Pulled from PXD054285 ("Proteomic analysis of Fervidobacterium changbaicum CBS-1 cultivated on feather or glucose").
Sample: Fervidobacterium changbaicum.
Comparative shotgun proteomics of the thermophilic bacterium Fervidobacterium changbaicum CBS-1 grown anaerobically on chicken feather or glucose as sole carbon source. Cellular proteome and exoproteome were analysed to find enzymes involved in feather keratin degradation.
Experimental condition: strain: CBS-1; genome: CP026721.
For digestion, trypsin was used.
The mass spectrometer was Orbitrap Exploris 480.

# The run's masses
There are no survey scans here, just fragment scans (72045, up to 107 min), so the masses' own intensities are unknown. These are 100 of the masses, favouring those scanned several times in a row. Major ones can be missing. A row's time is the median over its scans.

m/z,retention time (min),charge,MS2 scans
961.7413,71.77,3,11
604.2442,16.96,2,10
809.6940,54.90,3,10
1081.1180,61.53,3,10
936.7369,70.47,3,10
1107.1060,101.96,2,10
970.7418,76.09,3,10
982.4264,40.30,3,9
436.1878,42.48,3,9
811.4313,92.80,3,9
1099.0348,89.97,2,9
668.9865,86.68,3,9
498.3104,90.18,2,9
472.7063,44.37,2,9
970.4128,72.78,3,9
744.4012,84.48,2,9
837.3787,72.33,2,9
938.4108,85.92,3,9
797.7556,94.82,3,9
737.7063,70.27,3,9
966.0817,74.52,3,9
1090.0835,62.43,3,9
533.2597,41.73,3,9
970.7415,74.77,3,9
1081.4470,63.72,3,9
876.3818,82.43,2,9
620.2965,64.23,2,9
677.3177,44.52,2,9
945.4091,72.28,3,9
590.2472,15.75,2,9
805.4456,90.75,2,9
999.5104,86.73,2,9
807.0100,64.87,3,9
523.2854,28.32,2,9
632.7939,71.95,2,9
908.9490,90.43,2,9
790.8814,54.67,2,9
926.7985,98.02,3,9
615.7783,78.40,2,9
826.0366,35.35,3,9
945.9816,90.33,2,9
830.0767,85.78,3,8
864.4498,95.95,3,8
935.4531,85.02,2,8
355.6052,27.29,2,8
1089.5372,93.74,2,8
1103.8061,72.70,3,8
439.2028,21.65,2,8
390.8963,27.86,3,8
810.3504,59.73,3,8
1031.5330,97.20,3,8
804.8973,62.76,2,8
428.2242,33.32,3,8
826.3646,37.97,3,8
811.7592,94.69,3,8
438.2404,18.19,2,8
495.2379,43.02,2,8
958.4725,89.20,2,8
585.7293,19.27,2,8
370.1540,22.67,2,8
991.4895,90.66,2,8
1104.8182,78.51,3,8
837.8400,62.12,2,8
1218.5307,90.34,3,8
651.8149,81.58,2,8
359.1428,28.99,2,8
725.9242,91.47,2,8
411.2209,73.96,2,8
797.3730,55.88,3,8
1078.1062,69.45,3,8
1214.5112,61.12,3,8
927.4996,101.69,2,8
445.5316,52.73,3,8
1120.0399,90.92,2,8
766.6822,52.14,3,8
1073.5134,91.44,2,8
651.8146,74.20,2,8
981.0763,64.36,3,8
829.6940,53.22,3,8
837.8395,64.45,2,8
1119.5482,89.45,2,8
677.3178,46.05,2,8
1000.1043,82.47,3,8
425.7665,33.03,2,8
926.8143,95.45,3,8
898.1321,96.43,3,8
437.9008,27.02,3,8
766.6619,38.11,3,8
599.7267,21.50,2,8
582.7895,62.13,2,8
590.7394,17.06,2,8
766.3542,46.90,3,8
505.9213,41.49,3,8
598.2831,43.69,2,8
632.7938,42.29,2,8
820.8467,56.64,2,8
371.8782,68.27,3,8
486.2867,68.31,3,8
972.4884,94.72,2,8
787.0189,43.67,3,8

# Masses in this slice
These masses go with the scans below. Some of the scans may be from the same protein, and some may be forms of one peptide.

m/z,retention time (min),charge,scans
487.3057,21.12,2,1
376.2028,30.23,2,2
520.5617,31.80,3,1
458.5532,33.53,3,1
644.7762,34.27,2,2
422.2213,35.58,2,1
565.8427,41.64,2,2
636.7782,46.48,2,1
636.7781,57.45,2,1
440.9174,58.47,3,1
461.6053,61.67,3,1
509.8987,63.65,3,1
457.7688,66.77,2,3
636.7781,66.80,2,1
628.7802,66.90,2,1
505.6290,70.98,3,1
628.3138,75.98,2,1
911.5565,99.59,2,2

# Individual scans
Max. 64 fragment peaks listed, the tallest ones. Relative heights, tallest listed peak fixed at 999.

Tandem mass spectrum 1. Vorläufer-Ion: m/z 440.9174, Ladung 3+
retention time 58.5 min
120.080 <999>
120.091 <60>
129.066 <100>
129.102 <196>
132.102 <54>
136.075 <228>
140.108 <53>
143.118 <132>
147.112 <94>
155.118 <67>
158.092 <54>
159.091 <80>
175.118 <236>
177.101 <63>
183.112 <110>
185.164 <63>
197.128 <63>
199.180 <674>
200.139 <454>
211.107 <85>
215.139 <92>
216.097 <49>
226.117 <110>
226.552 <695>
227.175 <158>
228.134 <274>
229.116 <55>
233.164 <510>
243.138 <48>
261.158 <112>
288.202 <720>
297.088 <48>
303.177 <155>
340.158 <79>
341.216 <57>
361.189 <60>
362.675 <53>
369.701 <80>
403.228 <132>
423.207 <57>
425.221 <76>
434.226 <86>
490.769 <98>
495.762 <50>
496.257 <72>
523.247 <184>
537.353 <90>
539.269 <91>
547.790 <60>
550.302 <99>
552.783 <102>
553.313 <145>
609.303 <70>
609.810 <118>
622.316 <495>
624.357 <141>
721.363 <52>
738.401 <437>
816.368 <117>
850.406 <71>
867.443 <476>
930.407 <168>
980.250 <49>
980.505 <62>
Annotation: 175.118: y1 +R | 303.177: y2 +Q | 553.313: y4 +LH | 624.357: y5 +A | 738.401: y6 +N | 369.701: y6 2+ | 867.443: y7 +E | 434.226: y7 2+ | 490.769: y8 2+ +L | 547.790: y9 2+ +N | 227.175: b2 +LL | 341.216: b3 +N | 158.092: y1-NH3 | 423.207: y3-NH3 | 721.363: y6-NH3 | 361.189: y6-NH3 2+ | 850.406: y7-NH3 | 425.221: y7-H2O 2+ | 539.269: y9-NH3 2+ | 199.180: a2
Sequence: LLNLENALHQR [99%]
Protein: ATP-dependent Clp protease ATP-binding subunit (CBS1_00650, A0ABX5QPS3)

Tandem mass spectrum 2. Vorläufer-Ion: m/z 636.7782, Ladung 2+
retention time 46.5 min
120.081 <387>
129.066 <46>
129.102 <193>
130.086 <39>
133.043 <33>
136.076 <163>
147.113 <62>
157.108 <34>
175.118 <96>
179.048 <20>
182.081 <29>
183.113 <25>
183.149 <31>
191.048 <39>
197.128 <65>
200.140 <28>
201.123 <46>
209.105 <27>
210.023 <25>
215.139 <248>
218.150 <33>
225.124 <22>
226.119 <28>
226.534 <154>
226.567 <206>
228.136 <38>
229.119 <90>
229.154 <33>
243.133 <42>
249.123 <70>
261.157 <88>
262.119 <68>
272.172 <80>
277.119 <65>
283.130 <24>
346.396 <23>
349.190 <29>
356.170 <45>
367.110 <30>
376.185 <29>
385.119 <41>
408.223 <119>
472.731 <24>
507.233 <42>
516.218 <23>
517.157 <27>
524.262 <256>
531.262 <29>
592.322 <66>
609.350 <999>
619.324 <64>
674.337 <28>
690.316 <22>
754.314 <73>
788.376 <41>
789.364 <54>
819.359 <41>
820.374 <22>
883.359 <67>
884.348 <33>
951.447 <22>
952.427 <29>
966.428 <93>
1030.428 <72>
Annotation: 147.113: y1 +K | 218.150: y2 +A | 349.190: y3 +M | 754.314: y6 +EM[Oxidation]E | 883.359: y7 +E | 1030.428: y8 +F | 243.133: b2 +EI | 129.102: y1-H2O | 130.086: y1-NH3 | 200.140: y2-H2O | 201.123: y2-NH3 | 690.316: y6-CH4SO | 819.359: y7-CH4SO | 966.428: y8-CH4SO | 225.124: b2-H2O | 215.139: a2 | 120.081: imm. F
Sequence: EIFEEM[Oxidation]EMAK [98%]
Protein: Sodium:calcium antiporter (CBS1_09505, A0ABX5QU10)

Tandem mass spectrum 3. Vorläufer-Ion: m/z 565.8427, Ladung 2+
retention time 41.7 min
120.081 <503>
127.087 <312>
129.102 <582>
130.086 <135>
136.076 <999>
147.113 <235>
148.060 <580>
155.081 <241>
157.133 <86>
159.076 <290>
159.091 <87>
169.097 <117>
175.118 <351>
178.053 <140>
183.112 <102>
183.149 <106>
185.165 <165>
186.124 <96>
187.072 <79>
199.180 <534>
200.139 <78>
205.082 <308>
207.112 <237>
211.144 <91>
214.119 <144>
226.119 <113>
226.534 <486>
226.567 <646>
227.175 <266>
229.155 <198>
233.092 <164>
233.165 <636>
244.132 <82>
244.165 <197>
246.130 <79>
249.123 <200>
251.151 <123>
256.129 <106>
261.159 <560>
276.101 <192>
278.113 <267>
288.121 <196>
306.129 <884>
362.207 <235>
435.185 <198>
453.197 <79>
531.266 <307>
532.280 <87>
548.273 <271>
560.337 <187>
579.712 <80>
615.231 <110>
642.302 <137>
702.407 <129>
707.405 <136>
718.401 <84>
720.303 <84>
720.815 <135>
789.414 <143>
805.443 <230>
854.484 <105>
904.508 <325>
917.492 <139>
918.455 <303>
Annotation: 147.113: y1 +K | 560.337: y5 | 718.401: y7 +SA | 805.443: y8 +S | 904.508: y9 +V | 227.175: b2 +II | 129.102: y1-H2O | 130.086: y1-NH3 | 200.139: y2-H2O | 199.180: a2
Sequence: IIVSSATQIAK [90%]
Protein: Sodium:calcium antiporter (CBS1_09505, A0ABX5QU10)

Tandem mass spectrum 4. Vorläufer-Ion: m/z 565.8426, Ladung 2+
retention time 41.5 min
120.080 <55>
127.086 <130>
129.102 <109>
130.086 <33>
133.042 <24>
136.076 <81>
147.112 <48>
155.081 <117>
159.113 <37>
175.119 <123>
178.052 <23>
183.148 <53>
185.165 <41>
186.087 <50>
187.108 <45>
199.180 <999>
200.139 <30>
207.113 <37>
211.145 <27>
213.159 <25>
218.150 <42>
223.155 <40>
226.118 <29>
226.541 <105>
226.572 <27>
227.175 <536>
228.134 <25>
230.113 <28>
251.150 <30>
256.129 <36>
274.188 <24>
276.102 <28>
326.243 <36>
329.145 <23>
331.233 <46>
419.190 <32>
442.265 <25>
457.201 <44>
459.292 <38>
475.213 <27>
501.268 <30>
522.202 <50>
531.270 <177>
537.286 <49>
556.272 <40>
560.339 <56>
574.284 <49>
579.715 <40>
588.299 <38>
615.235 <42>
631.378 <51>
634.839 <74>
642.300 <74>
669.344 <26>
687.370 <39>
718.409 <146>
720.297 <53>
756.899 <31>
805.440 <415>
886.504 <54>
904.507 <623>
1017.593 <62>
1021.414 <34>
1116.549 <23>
The same precursor as scan 3 and at about the same time. Shared peaks include that scan's b2, y1, y5, y7, y8 and y9.
Annotation: 147.112: y1 +K | 218.150: y2 +A | 331.233: y3 +I | 459.292: y4 +Q | 560.339: y5 +T | 631.378: y6 +A | 718.409: y7 +S | 805.440: y8 +S | 904.507: y9 +V | 1017.593: y10 +I | 227.175: b2 +II | 326.243: b3 +V | 129.102: y1-H2O | 130.086: y1-NH3 | 200.139: y2-H2O | 442.265: y4-NH3 | 886.504: y9-H2O | 199.180: a2 | 159.113: internal-VS-CO | 185.165: internal-IV-CO | 187.108: internal-VS | 213.159: internal-IV | 230.113: internal-TQ
Sequence: IIVSSATQIAK [99%]
Protein: Sodium:calcium antiporter (CBS1_09505, A0ABX5QU10)

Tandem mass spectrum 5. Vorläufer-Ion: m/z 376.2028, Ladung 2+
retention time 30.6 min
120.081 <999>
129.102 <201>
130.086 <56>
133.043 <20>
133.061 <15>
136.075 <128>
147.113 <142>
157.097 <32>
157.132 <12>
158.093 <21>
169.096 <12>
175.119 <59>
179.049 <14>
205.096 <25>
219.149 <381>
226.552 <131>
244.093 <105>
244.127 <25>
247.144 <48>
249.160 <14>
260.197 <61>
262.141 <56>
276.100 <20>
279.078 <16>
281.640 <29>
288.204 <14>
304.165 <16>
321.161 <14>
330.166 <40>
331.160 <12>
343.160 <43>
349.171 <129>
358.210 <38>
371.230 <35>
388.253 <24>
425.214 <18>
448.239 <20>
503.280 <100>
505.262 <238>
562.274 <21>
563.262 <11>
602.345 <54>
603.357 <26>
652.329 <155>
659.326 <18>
Annotation: 147.113: y1 +K | 262.141: y2 +D | 349.171: y3 +S | 448.239: y4 +V | 505.262: y5 +G | 652.329: y6 +F | 247.144: b2 +VF | 304.165: b3 +G | 129.102: y1-H2O | 130.086: y1-NH3 | 244.127: y2-H2O | 331.160: y3-H2O | 219.149: a2 | 157.097: internal-GV | 205.096: internal-FG | 120.081: imm. F
Sequence: VFGVSDK [99%]
Protein: Sodium:calcium antiporter (CBS1_09505, A0ABX5QU10)

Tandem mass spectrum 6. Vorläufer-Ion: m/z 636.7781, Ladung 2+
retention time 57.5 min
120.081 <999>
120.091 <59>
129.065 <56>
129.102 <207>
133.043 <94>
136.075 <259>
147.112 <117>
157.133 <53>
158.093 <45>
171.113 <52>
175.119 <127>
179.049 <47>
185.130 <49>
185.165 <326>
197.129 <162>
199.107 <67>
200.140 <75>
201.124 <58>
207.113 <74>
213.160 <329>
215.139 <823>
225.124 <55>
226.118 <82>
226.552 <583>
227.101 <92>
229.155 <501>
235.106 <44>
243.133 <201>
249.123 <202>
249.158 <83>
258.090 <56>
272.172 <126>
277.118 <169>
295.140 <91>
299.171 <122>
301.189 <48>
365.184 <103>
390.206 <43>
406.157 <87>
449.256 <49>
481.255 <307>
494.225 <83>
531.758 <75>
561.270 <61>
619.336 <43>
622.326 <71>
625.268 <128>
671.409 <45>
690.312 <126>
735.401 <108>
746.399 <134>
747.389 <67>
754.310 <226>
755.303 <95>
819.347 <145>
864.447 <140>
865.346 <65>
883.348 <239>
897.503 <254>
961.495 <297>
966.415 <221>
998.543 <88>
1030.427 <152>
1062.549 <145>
Same precursor as scan 2, but 11 min later. A modification may sit on another residue here, which would move the fragments between the two sites. Shared peaks include that scan's b2, y1, y6, y7 and y8.
Annotation: 147.112: y1 +K | 365.184: y3 +M[Oxidation]A | 494.225: y4 +E | 625.268: y5 +M | 754.310: y6 +E | 883.348: y7 +E | 1030.427: y8 +F | 243.133: b2 +EI | 390.206: b3 +F | 129.102: y1-H2O | 200.140: y2-H2O | 201.124: y2-NH3 | 561.270: y5-CH4SO | 690.312: y6-CH4SO | 819.347: y7-CH4SO | 865.346: y7-H2O | 966.415: y8-CH4SO | 225.124: b2-H2O | 215.139: a2 | 406.157: internal-FEE | 120.081: imm. F
Sequence: EIFEEMEM[Oxidation]AK [99%]
Protein: Sodium:calcium antiporter (CBS1_09505, A0ABX5QU10)

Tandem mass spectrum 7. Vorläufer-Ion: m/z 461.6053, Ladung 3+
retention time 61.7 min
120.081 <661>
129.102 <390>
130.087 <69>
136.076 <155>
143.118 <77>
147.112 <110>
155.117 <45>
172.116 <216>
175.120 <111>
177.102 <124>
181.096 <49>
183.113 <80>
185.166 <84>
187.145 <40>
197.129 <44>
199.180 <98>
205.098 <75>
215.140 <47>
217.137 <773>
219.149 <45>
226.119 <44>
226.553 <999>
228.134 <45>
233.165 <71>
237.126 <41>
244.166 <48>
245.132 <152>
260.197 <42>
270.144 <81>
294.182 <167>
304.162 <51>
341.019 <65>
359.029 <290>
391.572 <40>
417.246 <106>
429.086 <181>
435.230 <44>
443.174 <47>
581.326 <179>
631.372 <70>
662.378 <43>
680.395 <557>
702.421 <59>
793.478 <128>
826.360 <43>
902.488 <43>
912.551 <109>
Annotation: 175.120: y1 +R | 304.162: y2 +E | 417.246: y3 +L | 631.372: y5 +TI | 702.421: y6 +A | 912.551: y8 +PL | 228.134: b2 +LN
Sequence: LNDKPLATILER [90%]
Protein: ATP-dependent Clp protease ATP-binding subunit (CBS1_00650, A0ABX5QPS3)

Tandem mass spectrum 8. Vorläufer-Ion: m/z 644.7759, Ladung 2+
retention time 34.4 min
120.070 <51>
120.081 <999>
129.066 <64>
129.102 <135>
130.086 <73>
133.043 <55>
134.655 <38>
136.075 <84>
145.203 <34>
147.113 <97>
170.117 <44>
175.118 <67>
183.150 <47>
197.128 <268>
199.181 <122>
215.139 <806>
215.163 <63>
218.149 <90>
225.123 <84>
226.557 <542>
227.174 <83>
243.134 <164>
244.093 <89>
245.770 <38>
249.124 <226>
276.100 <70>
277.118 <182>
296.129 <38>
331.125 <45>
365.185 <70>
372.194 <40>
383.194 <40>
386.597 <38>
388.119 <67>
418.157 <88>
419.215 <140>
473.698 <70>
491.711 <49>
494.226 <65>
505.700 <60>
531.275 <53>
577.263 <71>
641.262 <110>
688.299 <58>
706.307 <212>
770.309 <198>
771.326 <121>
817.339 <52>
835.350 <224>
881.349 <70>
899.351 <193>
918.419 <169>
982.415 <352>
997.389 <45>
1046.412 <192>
Relative to scan 2, this peptide measures about 16.00 Da heavier. Recurring here: that scan's b2, y1 and y2. Moved by the same mass: that scan's y3 to 365.185, y6 to 770.309, y7 to 899.351, y8 to 1046.412.
Annotation: 147.113: y1 +K | 218.149: y2 +A | 365.185: y3 +M[Oxidation] | 494.226: y4 +E | 641.262: y5 +M[Oxidation] | 770.309: y6 +E | 899.351: y7 +E | 1046.412: y8 +F | 243.134: b2 +EI | 129.102: y1-H2O | 130.086: y1-NH3 | 577.263: y5-CH4SO | 706.307: y6-CH4SO | 835.350: y7-CH4SO | 881.349: y7-H2O | 982.415: y8-CH4SO | 225.123: b2-H2O | 372.194: b3-H2O | 215.139: a2 | 249.124: internal-FE-CO | 277.118: internal-FE | 120.081: imm. F
Sequence: EIFEEM[Oxidation]EM[Oxidation]AK [99%]
Protein: Sodium:calcium antiporter (CBS1_09505, A0ABX5QU10)

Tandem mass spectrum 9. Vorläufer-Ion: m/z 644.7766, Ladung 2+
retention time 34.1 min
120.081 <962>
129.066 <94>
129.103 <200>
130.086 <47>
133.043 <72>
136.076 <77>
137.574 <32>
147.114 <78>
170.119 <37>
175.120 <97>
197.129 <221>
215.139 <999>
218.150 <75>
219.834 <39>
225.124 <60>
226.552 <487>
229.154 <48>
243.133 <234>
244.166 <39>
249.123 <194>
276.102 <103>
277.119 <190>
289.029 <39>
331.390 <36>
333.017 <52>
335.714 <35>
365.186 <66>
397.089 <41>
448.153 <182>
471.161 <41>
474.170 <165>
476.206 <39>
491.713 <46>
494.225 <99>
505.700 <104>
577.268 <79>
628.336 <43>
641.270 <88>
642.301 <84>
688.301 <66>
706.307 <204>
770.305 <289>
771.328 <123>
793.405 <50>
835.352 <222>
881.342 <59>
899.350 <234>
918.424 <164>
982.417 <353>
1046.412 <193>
Same precursor as scan 8 and at about the same time. Recurring here: scan 8's y1, y2, y3, y4, y5, y6, y7 and y8.
Annotation: 147.114: y1 +K | 218.150: y2 +A | 365.186: y3 +M[Oxidation] | 494.225: y4 +E | 641.270: y5 +M[Oxidation] | 770.305: y6 +E | 899.350: y7 +E | 1046.412: y8 +F | 243.133: b2 +EI | 129.103: y1-H2O | 130.086: y1-NH3 | 577.268: y5-CH4SO | 706.307: y6-CH4SO | 835.352: y7-CH4SO | 881.342: y7-H2O | 982.417: y8-CH4SO | 225.124: b2-H2O | 215.139: a2 | 249.123: internal-FE-CO | 277.119: internal-FE | 120.081: imm. F
Sequence: EIFEEM[Oxidation]EM[Oxidation]AK [99%]
Protein: Sodium:calcium antiporter (CBS1_09505, A0ABX5QU10)

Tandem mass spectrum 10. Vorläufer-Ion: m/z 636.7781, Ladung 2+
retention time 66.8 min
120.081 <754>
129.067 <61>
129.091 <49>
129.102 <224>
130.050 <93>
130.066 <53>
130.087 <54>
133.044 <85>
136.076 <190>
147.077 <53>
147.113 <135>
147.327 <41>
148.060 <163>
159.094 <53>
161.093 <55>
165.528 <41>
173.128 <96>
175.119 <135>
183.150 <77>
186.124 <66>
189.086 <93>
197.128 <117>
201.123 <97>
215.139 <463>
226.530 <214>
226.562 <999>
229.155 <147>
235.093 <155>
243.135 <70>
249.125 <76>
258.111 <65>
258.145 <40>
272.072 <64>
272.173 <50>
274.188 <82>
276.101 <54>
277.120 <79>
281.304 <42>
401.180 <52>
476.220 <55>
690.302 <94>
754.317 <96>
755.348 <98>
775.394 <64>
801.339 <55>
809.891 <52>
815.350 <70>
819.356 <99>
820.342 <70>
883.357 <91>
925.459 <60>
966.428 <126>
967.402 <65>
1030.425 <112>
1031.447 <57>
Same precursor as scan 6, but 9 min later. The peaks in common include that scan's b2, y1, y6, y7 and y8.
Annotation: 147.113: y1 +K | 754.317: y6 | 883.357: y7 +E | 1030.425: y8 +F | 243.135: b2 +EI | 129.102: y1-H2O | 130.087: y1-NH3 | 201.123: y2-NH3 | 476.220: y4-H2O | 819.356: y7-CH4SO | 966.428: y8-CH4SO | 215.139: a2 | 120.081: imm. F
Sequence: EIFEEMEM[Oxidation]AK [60%]; EIFEEM[Oxidation]EMAK [25%]
Protein: Sodium:calcium antiporter (CBS1_09505, A0ABX5QU10)

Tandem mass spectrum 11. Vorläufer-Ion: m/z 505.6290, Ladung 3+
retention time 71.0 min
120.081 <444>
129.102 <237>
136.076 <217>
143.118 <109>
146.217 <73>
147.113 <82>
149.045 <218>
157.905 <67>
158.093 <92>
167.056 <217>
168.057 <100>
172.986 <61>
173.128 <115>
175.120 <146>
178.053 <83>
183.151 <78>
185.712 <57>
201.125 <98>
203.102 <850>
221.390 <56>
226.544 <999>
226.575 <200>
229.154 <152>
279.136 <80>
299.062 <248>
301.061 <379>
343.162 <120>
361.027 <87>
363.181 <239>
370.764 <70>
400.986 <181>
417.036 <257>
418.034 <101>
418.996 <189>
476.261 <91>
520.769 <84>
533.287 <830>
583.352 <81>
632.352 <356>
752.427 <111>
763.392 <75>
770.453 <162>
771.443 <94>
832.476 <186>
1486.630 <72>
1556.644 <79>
Annotation: 175.120: y1 +R | 363.181: y3 +GM | 476.261: y4 +L | 533.287: y5 +G | 632.352: y6 +V | 832.476: y8 +SI | 770.453: b7 | 158.093: y1-NH3 | 752.427: b7-H2O | 343.162: internal-NEV
Sequence: VKNEVISIVGLGMR [99%]
Protein: ATP-dependent Clp protease ATP-binding subunit (CBS1_00650, A0ABX5QPS3)

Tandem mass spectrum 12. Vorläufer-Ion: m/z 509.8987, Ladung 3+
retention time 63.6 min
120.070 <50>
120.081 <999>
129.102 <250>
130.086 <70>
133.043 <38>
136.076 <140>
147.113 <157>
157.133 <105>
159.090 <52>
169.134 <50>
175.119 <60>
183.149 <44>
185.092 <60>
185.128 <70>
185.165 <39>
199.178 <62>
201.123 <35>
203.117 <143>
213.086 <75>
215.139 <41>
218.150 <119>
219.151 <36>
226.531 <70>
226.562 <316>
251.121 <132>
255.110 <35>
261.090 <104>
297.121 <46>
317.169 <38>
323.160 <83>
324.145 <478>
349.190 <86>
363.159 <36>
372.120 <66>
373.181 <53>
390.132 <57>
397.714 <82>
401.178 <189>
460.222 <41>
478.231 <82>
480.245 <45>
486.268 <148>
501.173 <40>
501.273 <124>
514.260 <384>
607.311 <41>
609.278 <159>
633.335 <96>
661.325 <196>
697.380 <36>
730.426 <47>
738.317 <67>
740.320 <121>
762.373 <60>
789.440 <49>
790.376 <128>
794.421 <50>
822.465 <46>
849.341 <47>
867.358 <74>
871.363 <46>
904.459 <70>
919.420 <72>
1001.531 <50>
Compared with scan 2, the neutral mass is about 255.13 Da heavier. The peaks in common include that scan's y1, y2 and y3.
Annotation: 147.113: y1 +K | 218.150: y2 +A | 349.190: y3 +M | 478.231: y4 +E | 609.278: y5 +M | 738.317: y6 +E | 867.358: y7 +E | 401.178: b3 +DRE | 514.260: b4 +I | 661.325: b5 +F | 790.376: b6 +E | 919.420: b7 +E | 129.102: y1-H2O | 130.086: y1-NH3 | 201.123: y2-NH3 | 460.222: y4-H2O | 849.341: y7-H2O | 255.110: b2-NH3 | 373.181: a3 | 486.268: a4 | 633.335: a5 | 762.373: a6 | 261.090: internal-EM | 372.120: internal-EEM-H2O | 390.132: internal-EEM | 120.081: imm. F
Sequence: DREIFEEMEMAK [99%]
Protein: Sodium:calcium antiporter (CBS1_09505, A0ABX5QU10)

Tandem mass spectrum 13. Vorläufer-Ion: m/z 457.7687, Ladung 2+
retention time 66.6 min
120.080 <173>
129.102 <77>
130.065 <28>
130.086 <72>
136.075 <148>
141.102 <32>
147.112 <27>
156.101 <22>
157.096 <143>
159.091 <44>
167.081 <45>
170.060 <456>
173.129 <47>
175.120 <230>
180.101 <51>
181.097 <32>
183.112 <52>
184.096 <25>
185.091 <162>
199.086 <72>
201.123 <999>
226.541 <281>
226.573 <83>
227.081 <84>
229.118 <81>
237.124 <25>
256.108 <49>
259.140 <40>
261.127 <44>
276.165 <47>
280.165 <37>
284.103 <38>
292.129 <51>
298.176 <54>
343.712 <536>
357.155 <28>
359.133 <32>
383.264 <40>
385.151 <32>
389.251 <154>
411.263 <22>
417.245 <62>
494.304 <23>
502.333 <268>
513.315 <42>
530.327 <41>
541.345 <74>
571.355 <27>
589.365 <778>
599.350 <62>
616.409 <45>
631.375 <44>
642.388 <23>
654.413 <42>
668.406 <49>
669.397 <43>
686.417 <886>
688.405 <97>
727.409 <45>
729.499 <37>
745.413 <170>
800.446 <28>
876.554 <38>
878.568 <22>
Annotation: 175.120: y1 +R | 276.165: y2 +T | 389.251: y3 +I | 502.333: y4 +L | 589.365: y5 +S | 686.417: y6 +P | 343.712: y6 2+ | 229.118: b2 +DL | 259.140: y2-NH3 | 571.355: y5-H2O | 668.406: y6-H2O | 669.397: y6-NH3 | 201.123: a2 | 298.176: a3 | 157.096: internal-PS-CO | 167.081: internal-PS-H2O | 185.091: internal-PS
Sequence: DLPSLITR [98%]
Protein: Sodium:calcium antiporter (CBS1_09505, A0ABX5QU10)

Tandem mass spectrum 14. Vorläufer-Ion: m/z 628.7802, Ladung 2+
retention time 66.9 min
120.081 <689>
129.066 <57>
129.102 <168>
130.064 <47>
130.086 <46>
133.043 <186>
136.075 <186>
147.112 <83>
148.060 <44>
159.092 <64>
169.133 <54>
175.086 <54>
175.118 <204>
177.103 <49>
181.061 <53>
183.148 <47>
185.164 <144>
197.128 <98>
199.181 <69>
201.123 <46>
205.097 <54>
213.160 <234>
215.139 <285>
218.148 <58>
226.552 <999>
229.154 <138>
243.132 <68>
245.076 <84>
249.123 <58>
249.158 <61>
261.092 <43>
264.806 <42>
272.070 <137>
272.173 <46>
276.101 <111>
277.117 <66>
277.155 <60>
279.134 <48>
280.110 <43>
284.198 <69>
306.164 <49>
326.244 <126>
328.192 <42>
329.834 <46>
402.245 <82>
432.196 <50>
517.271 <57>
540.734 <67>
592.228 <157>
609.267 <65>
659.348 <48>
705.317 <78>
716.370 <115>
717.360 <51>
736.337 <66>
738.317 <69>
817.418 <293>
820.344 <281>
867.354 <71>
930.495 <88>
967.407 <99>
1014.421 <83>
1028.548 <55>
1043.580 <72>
Compared with scan 6, this peptide measures about 16.00 Da lighter. Shared peaks include scan 6's b2 and y1. Shifted by that mass: scan 6's y5 to 609.267, y6 to 738.317, y7 to 867.354, y8 to 1014.421.
Annotation: 147.112: y1 +K | 218.148: y2 +A | 609.267: y5 +MEM | 738.317: y6 +E | 867.354: y7 +E | 1014.421: y8 +F | 243.132: b2 +EI | 129.102: y1-H2O | 130.086: y1-NH3 | 201.123: y2-NH3 | 215.139: a2 | 120.081: imm. F
Sequence: EIFEEMEMAK [99%]
Protein: Sodium:calcium antiporter (CBS1_09505, A0ABX5QU10)

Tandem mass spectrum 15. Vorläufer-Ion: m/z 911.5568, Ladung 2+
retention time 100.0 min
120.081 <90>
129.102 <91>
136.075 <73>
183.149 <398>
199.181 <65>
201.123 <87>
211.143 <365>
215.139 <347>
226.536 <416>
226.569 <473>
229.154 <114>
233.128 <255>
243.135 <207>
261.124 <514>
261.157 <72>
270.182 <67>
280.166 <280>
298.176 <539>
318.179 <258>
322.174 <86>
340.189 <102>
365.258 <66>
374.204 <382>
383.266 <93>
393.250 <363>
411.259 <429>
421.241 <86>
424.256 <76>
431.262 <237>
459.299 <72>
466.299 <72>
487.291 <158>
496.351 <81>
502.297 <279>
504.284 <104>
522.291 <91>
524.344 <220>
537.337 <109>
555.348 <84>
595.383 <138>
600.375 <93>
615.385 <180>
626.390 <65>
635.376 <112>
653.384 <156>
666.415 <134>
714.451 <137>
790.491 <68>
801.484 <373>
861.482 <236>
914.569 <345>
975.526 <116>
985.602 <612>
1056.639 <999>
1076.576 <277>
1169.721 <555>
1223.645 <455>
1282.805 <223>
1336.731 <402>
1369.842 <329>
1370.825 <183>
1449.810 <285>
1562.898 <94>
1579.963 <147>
Annotation: 261.157: y2 +NK | 318.179: y3 +G | 431.262: y4 +L | 502.297: y5 +A | 615.385: y6 +L | 714.451: y7 +V | 801.484: y8 +S | 914.569: y9 +L | 985.602: y10 +A | 1056.639: y11 +A | 1169.721: y12 +I | 1282.805: y13 +L | 1369.842: y14 +S | 1579.963: y16 +PL | 790.491: y16 2+ | 243.135: b2 +EI | 340.189: b3 +P | 653.384: b6 +LSL | 129.102: y1-H2O | 322.174: b3-H2O | 522.291: b5-H2O | 635.376: b6-H2O | 215.139: a2 | 183.149: internal-IP-CO | 201.123: internal-LS | 211.143: internal-IP | 280.166: internal-PLS-H2O | 298.176: internal-PLS | 411.259: internal-IPLS | 524.344: internal-PLSLI | 595.383: internal-PLSLIA
Sequence: EIPLSLIAALSVLALGNK [99%]
Protein: Sodium:calcium antiporter (CBS1_09505, A0ABX5QU10)

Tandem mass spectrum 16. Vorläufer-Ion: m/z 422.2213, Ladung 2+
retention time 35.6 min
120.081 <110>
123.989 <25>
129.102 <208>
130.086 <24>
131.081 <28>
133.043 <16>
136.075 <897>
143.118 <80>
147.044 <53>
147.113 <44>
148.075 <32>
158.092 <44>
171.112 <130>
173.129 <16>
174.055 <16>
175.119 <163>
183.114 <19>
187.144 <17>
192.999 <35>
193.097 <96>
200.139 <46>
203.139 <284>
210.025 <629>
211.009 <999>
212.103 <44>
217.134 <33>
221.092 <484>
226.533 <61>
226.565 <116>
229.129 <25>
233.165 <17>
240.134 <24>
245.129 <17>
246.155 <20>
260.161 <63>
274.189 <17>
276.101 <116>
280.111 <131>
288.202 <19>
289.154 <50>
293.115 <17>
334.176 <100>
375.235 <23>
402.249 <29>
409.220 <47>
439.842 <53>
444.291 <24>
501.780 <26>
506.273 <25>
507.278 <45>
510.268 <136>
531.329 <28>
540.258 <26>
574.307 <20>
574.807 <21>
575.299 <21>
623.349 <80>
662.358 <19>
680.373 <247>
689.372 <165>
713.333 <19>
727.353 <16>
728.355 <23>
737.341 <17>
Annotation: 175.119: y1 +R | 246.155: y2 +A | 409.220: y3 +Y | 510.268: y4 +T | 623.349: y5 +L | 680.373: y6 +G | 221.092: b2 +YG | 334.176: b3 +L | 158.092: y1-NH3 | 229.129: y2-NH3 | 662.358: y6-H2O | 193.097: a2 | 136.075: imm. Y
Sequence: YGLTYAR [99%]
Protein: ATP-dependent Clp protease ATP-binding subunit (CBS1_00650, A0ABX5QPS3)

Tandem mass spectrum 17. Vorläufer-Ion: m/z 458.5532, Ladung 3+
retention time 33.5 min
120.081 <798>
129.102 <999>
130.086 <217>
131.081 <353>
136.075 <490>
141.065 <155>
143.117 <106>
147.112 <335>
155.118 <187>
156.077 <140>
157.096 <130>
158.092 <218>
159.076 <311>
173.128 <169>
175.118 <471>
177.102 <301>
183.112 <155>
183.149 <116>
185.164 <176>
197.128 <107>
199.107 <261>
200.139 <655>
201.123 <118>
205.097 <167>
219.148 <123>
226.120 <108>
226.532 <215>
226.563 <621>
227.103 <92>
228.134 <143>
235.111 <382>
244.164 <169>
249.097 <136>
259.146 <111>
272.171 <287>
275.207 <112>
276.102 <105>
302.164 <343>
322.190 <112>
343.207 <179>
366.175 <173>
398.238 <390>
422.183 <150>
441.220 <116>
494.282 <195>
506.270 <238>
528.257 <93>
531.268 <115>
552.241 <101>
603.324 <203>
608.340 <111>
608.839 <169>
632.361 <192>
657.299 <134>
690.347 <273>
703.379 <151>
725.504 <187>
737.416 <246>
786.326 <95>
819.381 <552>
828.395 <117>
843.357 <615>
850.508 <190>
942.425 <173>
Annotation: 175.118: y1 +R | 441.220: y3 +HE | 528.257: y4 +S | 657.299: y5 +E | 843.357: y7 +GE | 422.183: y7 2+ | 942.425: y8 +V | 228.134: b2 +NL | 158.092: y1-NH3 | 828.395: b8-H2O | 200.139: a2 | 120.081: imm. F
Sequence: NLGFVGEESHER [99%]
Protein: ATP-dependent Clp protease ATP-binding subunit (CBS1_00650, A0ABX5QPS3)

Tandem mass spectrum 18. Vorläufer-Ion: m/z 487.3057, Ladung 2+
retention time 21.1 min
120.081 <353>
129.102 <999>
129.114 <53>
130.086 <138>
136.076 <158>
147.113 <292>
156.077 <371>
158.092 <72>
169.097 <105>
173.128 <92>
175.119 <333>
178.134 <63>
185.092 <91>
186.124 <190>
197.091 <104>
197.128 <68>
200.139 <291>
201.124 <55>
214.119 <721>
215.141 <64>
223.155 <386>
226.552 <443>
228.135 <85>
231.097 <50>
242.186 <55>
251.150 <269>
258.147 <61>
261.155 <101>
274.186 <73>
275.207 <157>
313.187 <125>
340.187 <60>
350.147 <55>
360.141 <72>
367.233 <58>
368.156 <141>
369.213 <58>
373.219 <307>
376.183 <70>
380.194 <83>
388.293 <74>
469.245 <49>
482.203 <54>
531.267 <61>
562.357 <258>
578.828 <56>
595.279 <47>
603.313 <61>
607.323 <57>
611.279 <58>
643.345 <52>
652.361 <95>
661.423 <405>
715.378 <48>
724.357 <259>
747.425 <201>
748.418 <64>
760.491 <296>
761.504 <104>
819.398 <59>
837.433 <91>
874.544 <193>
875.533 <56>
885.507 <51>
Annotation: 147.113: y1 +K | 275.207: y2 +K | 388.293: y3 +I | 562.357: y5 +SS | 661.423: y6 +V | 760.491: y7 +V | 214.119: b2 +VN | 313.187: b3 +V | 129.102: y1-H2O | 130.086: y1-NH3 | 197.091: b2-NH3 | 186.124: a2
Sequence: VNVVSSIKK [99%]
Protein: Sodium:calcium antiporter (CBS1_09505, A0ABX5QU10)

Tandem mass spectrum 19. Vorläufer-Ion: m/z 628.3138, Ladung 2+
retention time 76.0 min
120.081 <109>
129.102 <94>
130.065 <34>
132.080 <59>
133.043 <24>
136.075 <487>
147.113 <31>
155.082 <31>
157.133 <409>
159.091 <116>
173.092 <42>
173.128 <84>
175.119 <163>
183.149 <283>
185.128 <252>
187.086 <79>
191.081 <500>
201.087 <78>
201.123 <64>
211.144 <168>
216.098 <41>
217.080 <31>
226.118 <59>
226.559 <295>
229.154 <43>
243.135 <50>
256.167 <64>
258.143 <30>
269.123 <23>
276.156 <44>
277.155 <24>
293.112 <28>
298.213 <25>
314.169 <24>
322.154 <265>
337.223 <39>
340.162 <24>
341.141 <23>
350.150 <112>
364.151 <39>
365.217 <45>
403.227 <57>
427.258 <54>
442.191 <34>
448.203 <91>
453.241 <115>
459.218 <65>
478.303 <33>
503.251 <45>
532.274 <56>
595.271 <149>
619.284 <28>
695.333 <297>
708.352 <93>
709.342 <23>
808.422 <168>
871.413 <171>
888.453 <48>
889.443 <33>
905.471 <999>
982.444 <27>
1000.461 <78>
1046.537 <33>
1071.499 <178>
Annotation: 147.113: y1 +K | 276.156: y2 +E | 448.203: y4 +GD | 595.271: y5 +F | 708.352: y6 +L | 871.413: y7 +Y | 1000.461: y8 +E | 1071.499: y9 +A | 185.128: b2 +AL | 256.167: b3 +A | 808.422: b7 | 129.102: y1-H2O | 258.143: y2-H2O | 982.444: y8-H2O | 157.133: a2 | 314.169: internal-LAE | 364.151: internal-AEY | 120.081: imm. F | 136.075: imm. Y
Sequence: ALAEYLFGDEK [99%]
Protein: ATP-dependent Clp protease ATP-binding subunit (CBS1_00650, A0ABX5QPS3)

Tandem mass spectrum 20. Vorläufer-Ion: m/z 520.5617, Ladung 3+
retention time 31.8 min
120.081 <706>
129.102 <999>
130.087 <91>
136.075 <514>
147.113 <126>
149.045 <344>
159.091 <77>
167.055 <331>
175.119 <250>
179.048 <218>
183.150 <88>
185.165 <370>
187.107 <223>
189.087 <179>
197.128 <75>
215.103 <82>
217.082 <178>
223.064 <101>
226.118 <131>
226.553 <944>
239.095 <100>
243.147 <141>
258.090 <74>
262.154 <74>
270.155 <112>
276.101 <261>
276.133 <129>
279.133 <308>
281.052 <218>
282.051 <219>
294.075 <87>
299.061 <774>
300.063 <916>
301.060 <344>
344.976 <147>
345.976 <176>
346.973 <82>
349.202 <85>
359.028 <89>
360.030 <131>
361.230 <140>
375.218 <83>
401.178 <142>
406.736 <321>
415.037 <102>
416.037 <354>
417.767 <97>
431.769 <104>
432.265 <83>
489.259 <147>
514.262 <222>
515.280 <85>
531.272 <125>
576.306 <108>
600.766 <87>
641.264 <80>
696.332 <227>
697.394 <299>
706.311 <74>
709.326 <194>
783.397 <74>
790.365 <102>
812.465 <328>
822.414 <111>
Relative to scan 12, the neutral mass is about 31.99 Da heavier. The peaks in common include scan 12's b3, b4 and y1. Moved by the same mass: that scan's y5 to 641.264.
Annotation: 147.113: y1 +K | 641.264: y5 | 401.178: b3 +DRE | 514.262: b4 +I | 129.102: y1-H2O | 130.087: y1-NH3 | 706.311: y6-CH4SO | 120.081: imm. F
Sequence: DREIFEEM[Oxidation]EM[Oxidation]AK [90%]
Protein: Sodium:calcium antiporter (CBS1_09505, A0ABX5QU10)

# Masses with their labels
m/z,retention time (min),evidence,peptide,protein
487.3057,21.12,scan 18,VNVVSSIKK,Sodium:calcium antiporter (A0ABX5QU10)
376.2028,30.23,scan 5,VFGVSDK,Sodium:calcium antiporter (A0ABX5QU10)
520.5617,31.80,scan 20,DREIFEEM[Oxidation]EM[Oxidation]AK,Sodium:calcium antiporter (A0ABX5QU10)
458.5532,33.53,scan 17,NLGFVGEESHER,ATP-dependent Clp protease ATP-binding subunit (A0ABX5QPS3)
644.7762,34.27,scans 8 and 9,EIFEEM[Oxidation]EM[Oxidation]AK,Sodium:calcium antiporter (A0ABX5QU10)
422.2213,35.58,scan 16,YGLTYAR,ATP-dependent Clp protease ATP-binding subunit (A0ABX5QPS3)
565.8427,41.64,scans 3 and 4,IIVSSATQIAK,Sodium:calcium antiporter (A0ABX5QU10)
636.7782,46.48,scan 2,EIFEEM[Oxidation]EMAK,Sodium:calcium antiporter (A0ABX5QU10)
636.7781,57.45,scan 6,EIFEEMEM[Oxidation]AK,Sodium:calcium antiporter (A0ABX5QU10)
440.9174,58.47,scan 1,LLNLENALHQR,ATP-dependent Clp protease ATP-binding subunit (A0ABX5QPS3)
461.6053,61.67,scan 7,LNDKPLATILER,ATP-dependent Clp protease ATP-binding subunit (A0ABX5QPS3)
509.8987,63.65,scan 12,DREIFEEMEMAK,Sodium:calcium antiporter (A0ABX5QU10)
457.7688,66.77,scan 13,DLPSLITR,Sodium:calcium antiporter (A0ABX5QU10)
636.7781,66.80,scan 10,EIFEEMEM[Oxidation]AK (site uncertain),Sodium:calcium antiporter (A0ABX5QU10)
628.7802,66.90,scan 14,EIFEEMEMAK,Sodium:calcium antiporter (A0ABX5QU10)
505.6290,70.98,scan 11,VKNEVISIVGLGMR,ATP-dependent Clp protease ATP-binding subunit (A0ABX5QPS3)
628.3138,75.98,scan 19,ALAEYLFGDEK,ATP-dependent Clp protease ATP-binding subunit (A0ABX5QPS3)
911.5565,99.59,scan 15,EIPLSLIAALSVLALGNK,Sodium:calcium antiporter (A0ABX5QU10)

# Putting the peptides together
- Scans 1, 7, 11, 16, 17 and 19: 6 peptides of ATP-dependent Clp protease ATP-binding subunit (CBS1_00650, A0ABX5QPS3). These scans cover residues 40-72, 506-516, 564-574 and 678-689 of its 828 residues.
- Scans 2, 3, 4, 5, 6, 8, 9, 10, 12, 13, 14, 15, 18 and 20: 7 peptides of Sodium:calcium antiporter (CBS1_09505, A0ABX5QU10). These scans cover residues 56-64, 104-121, 124-131, 155-166 and 192-209 of its 317 residues.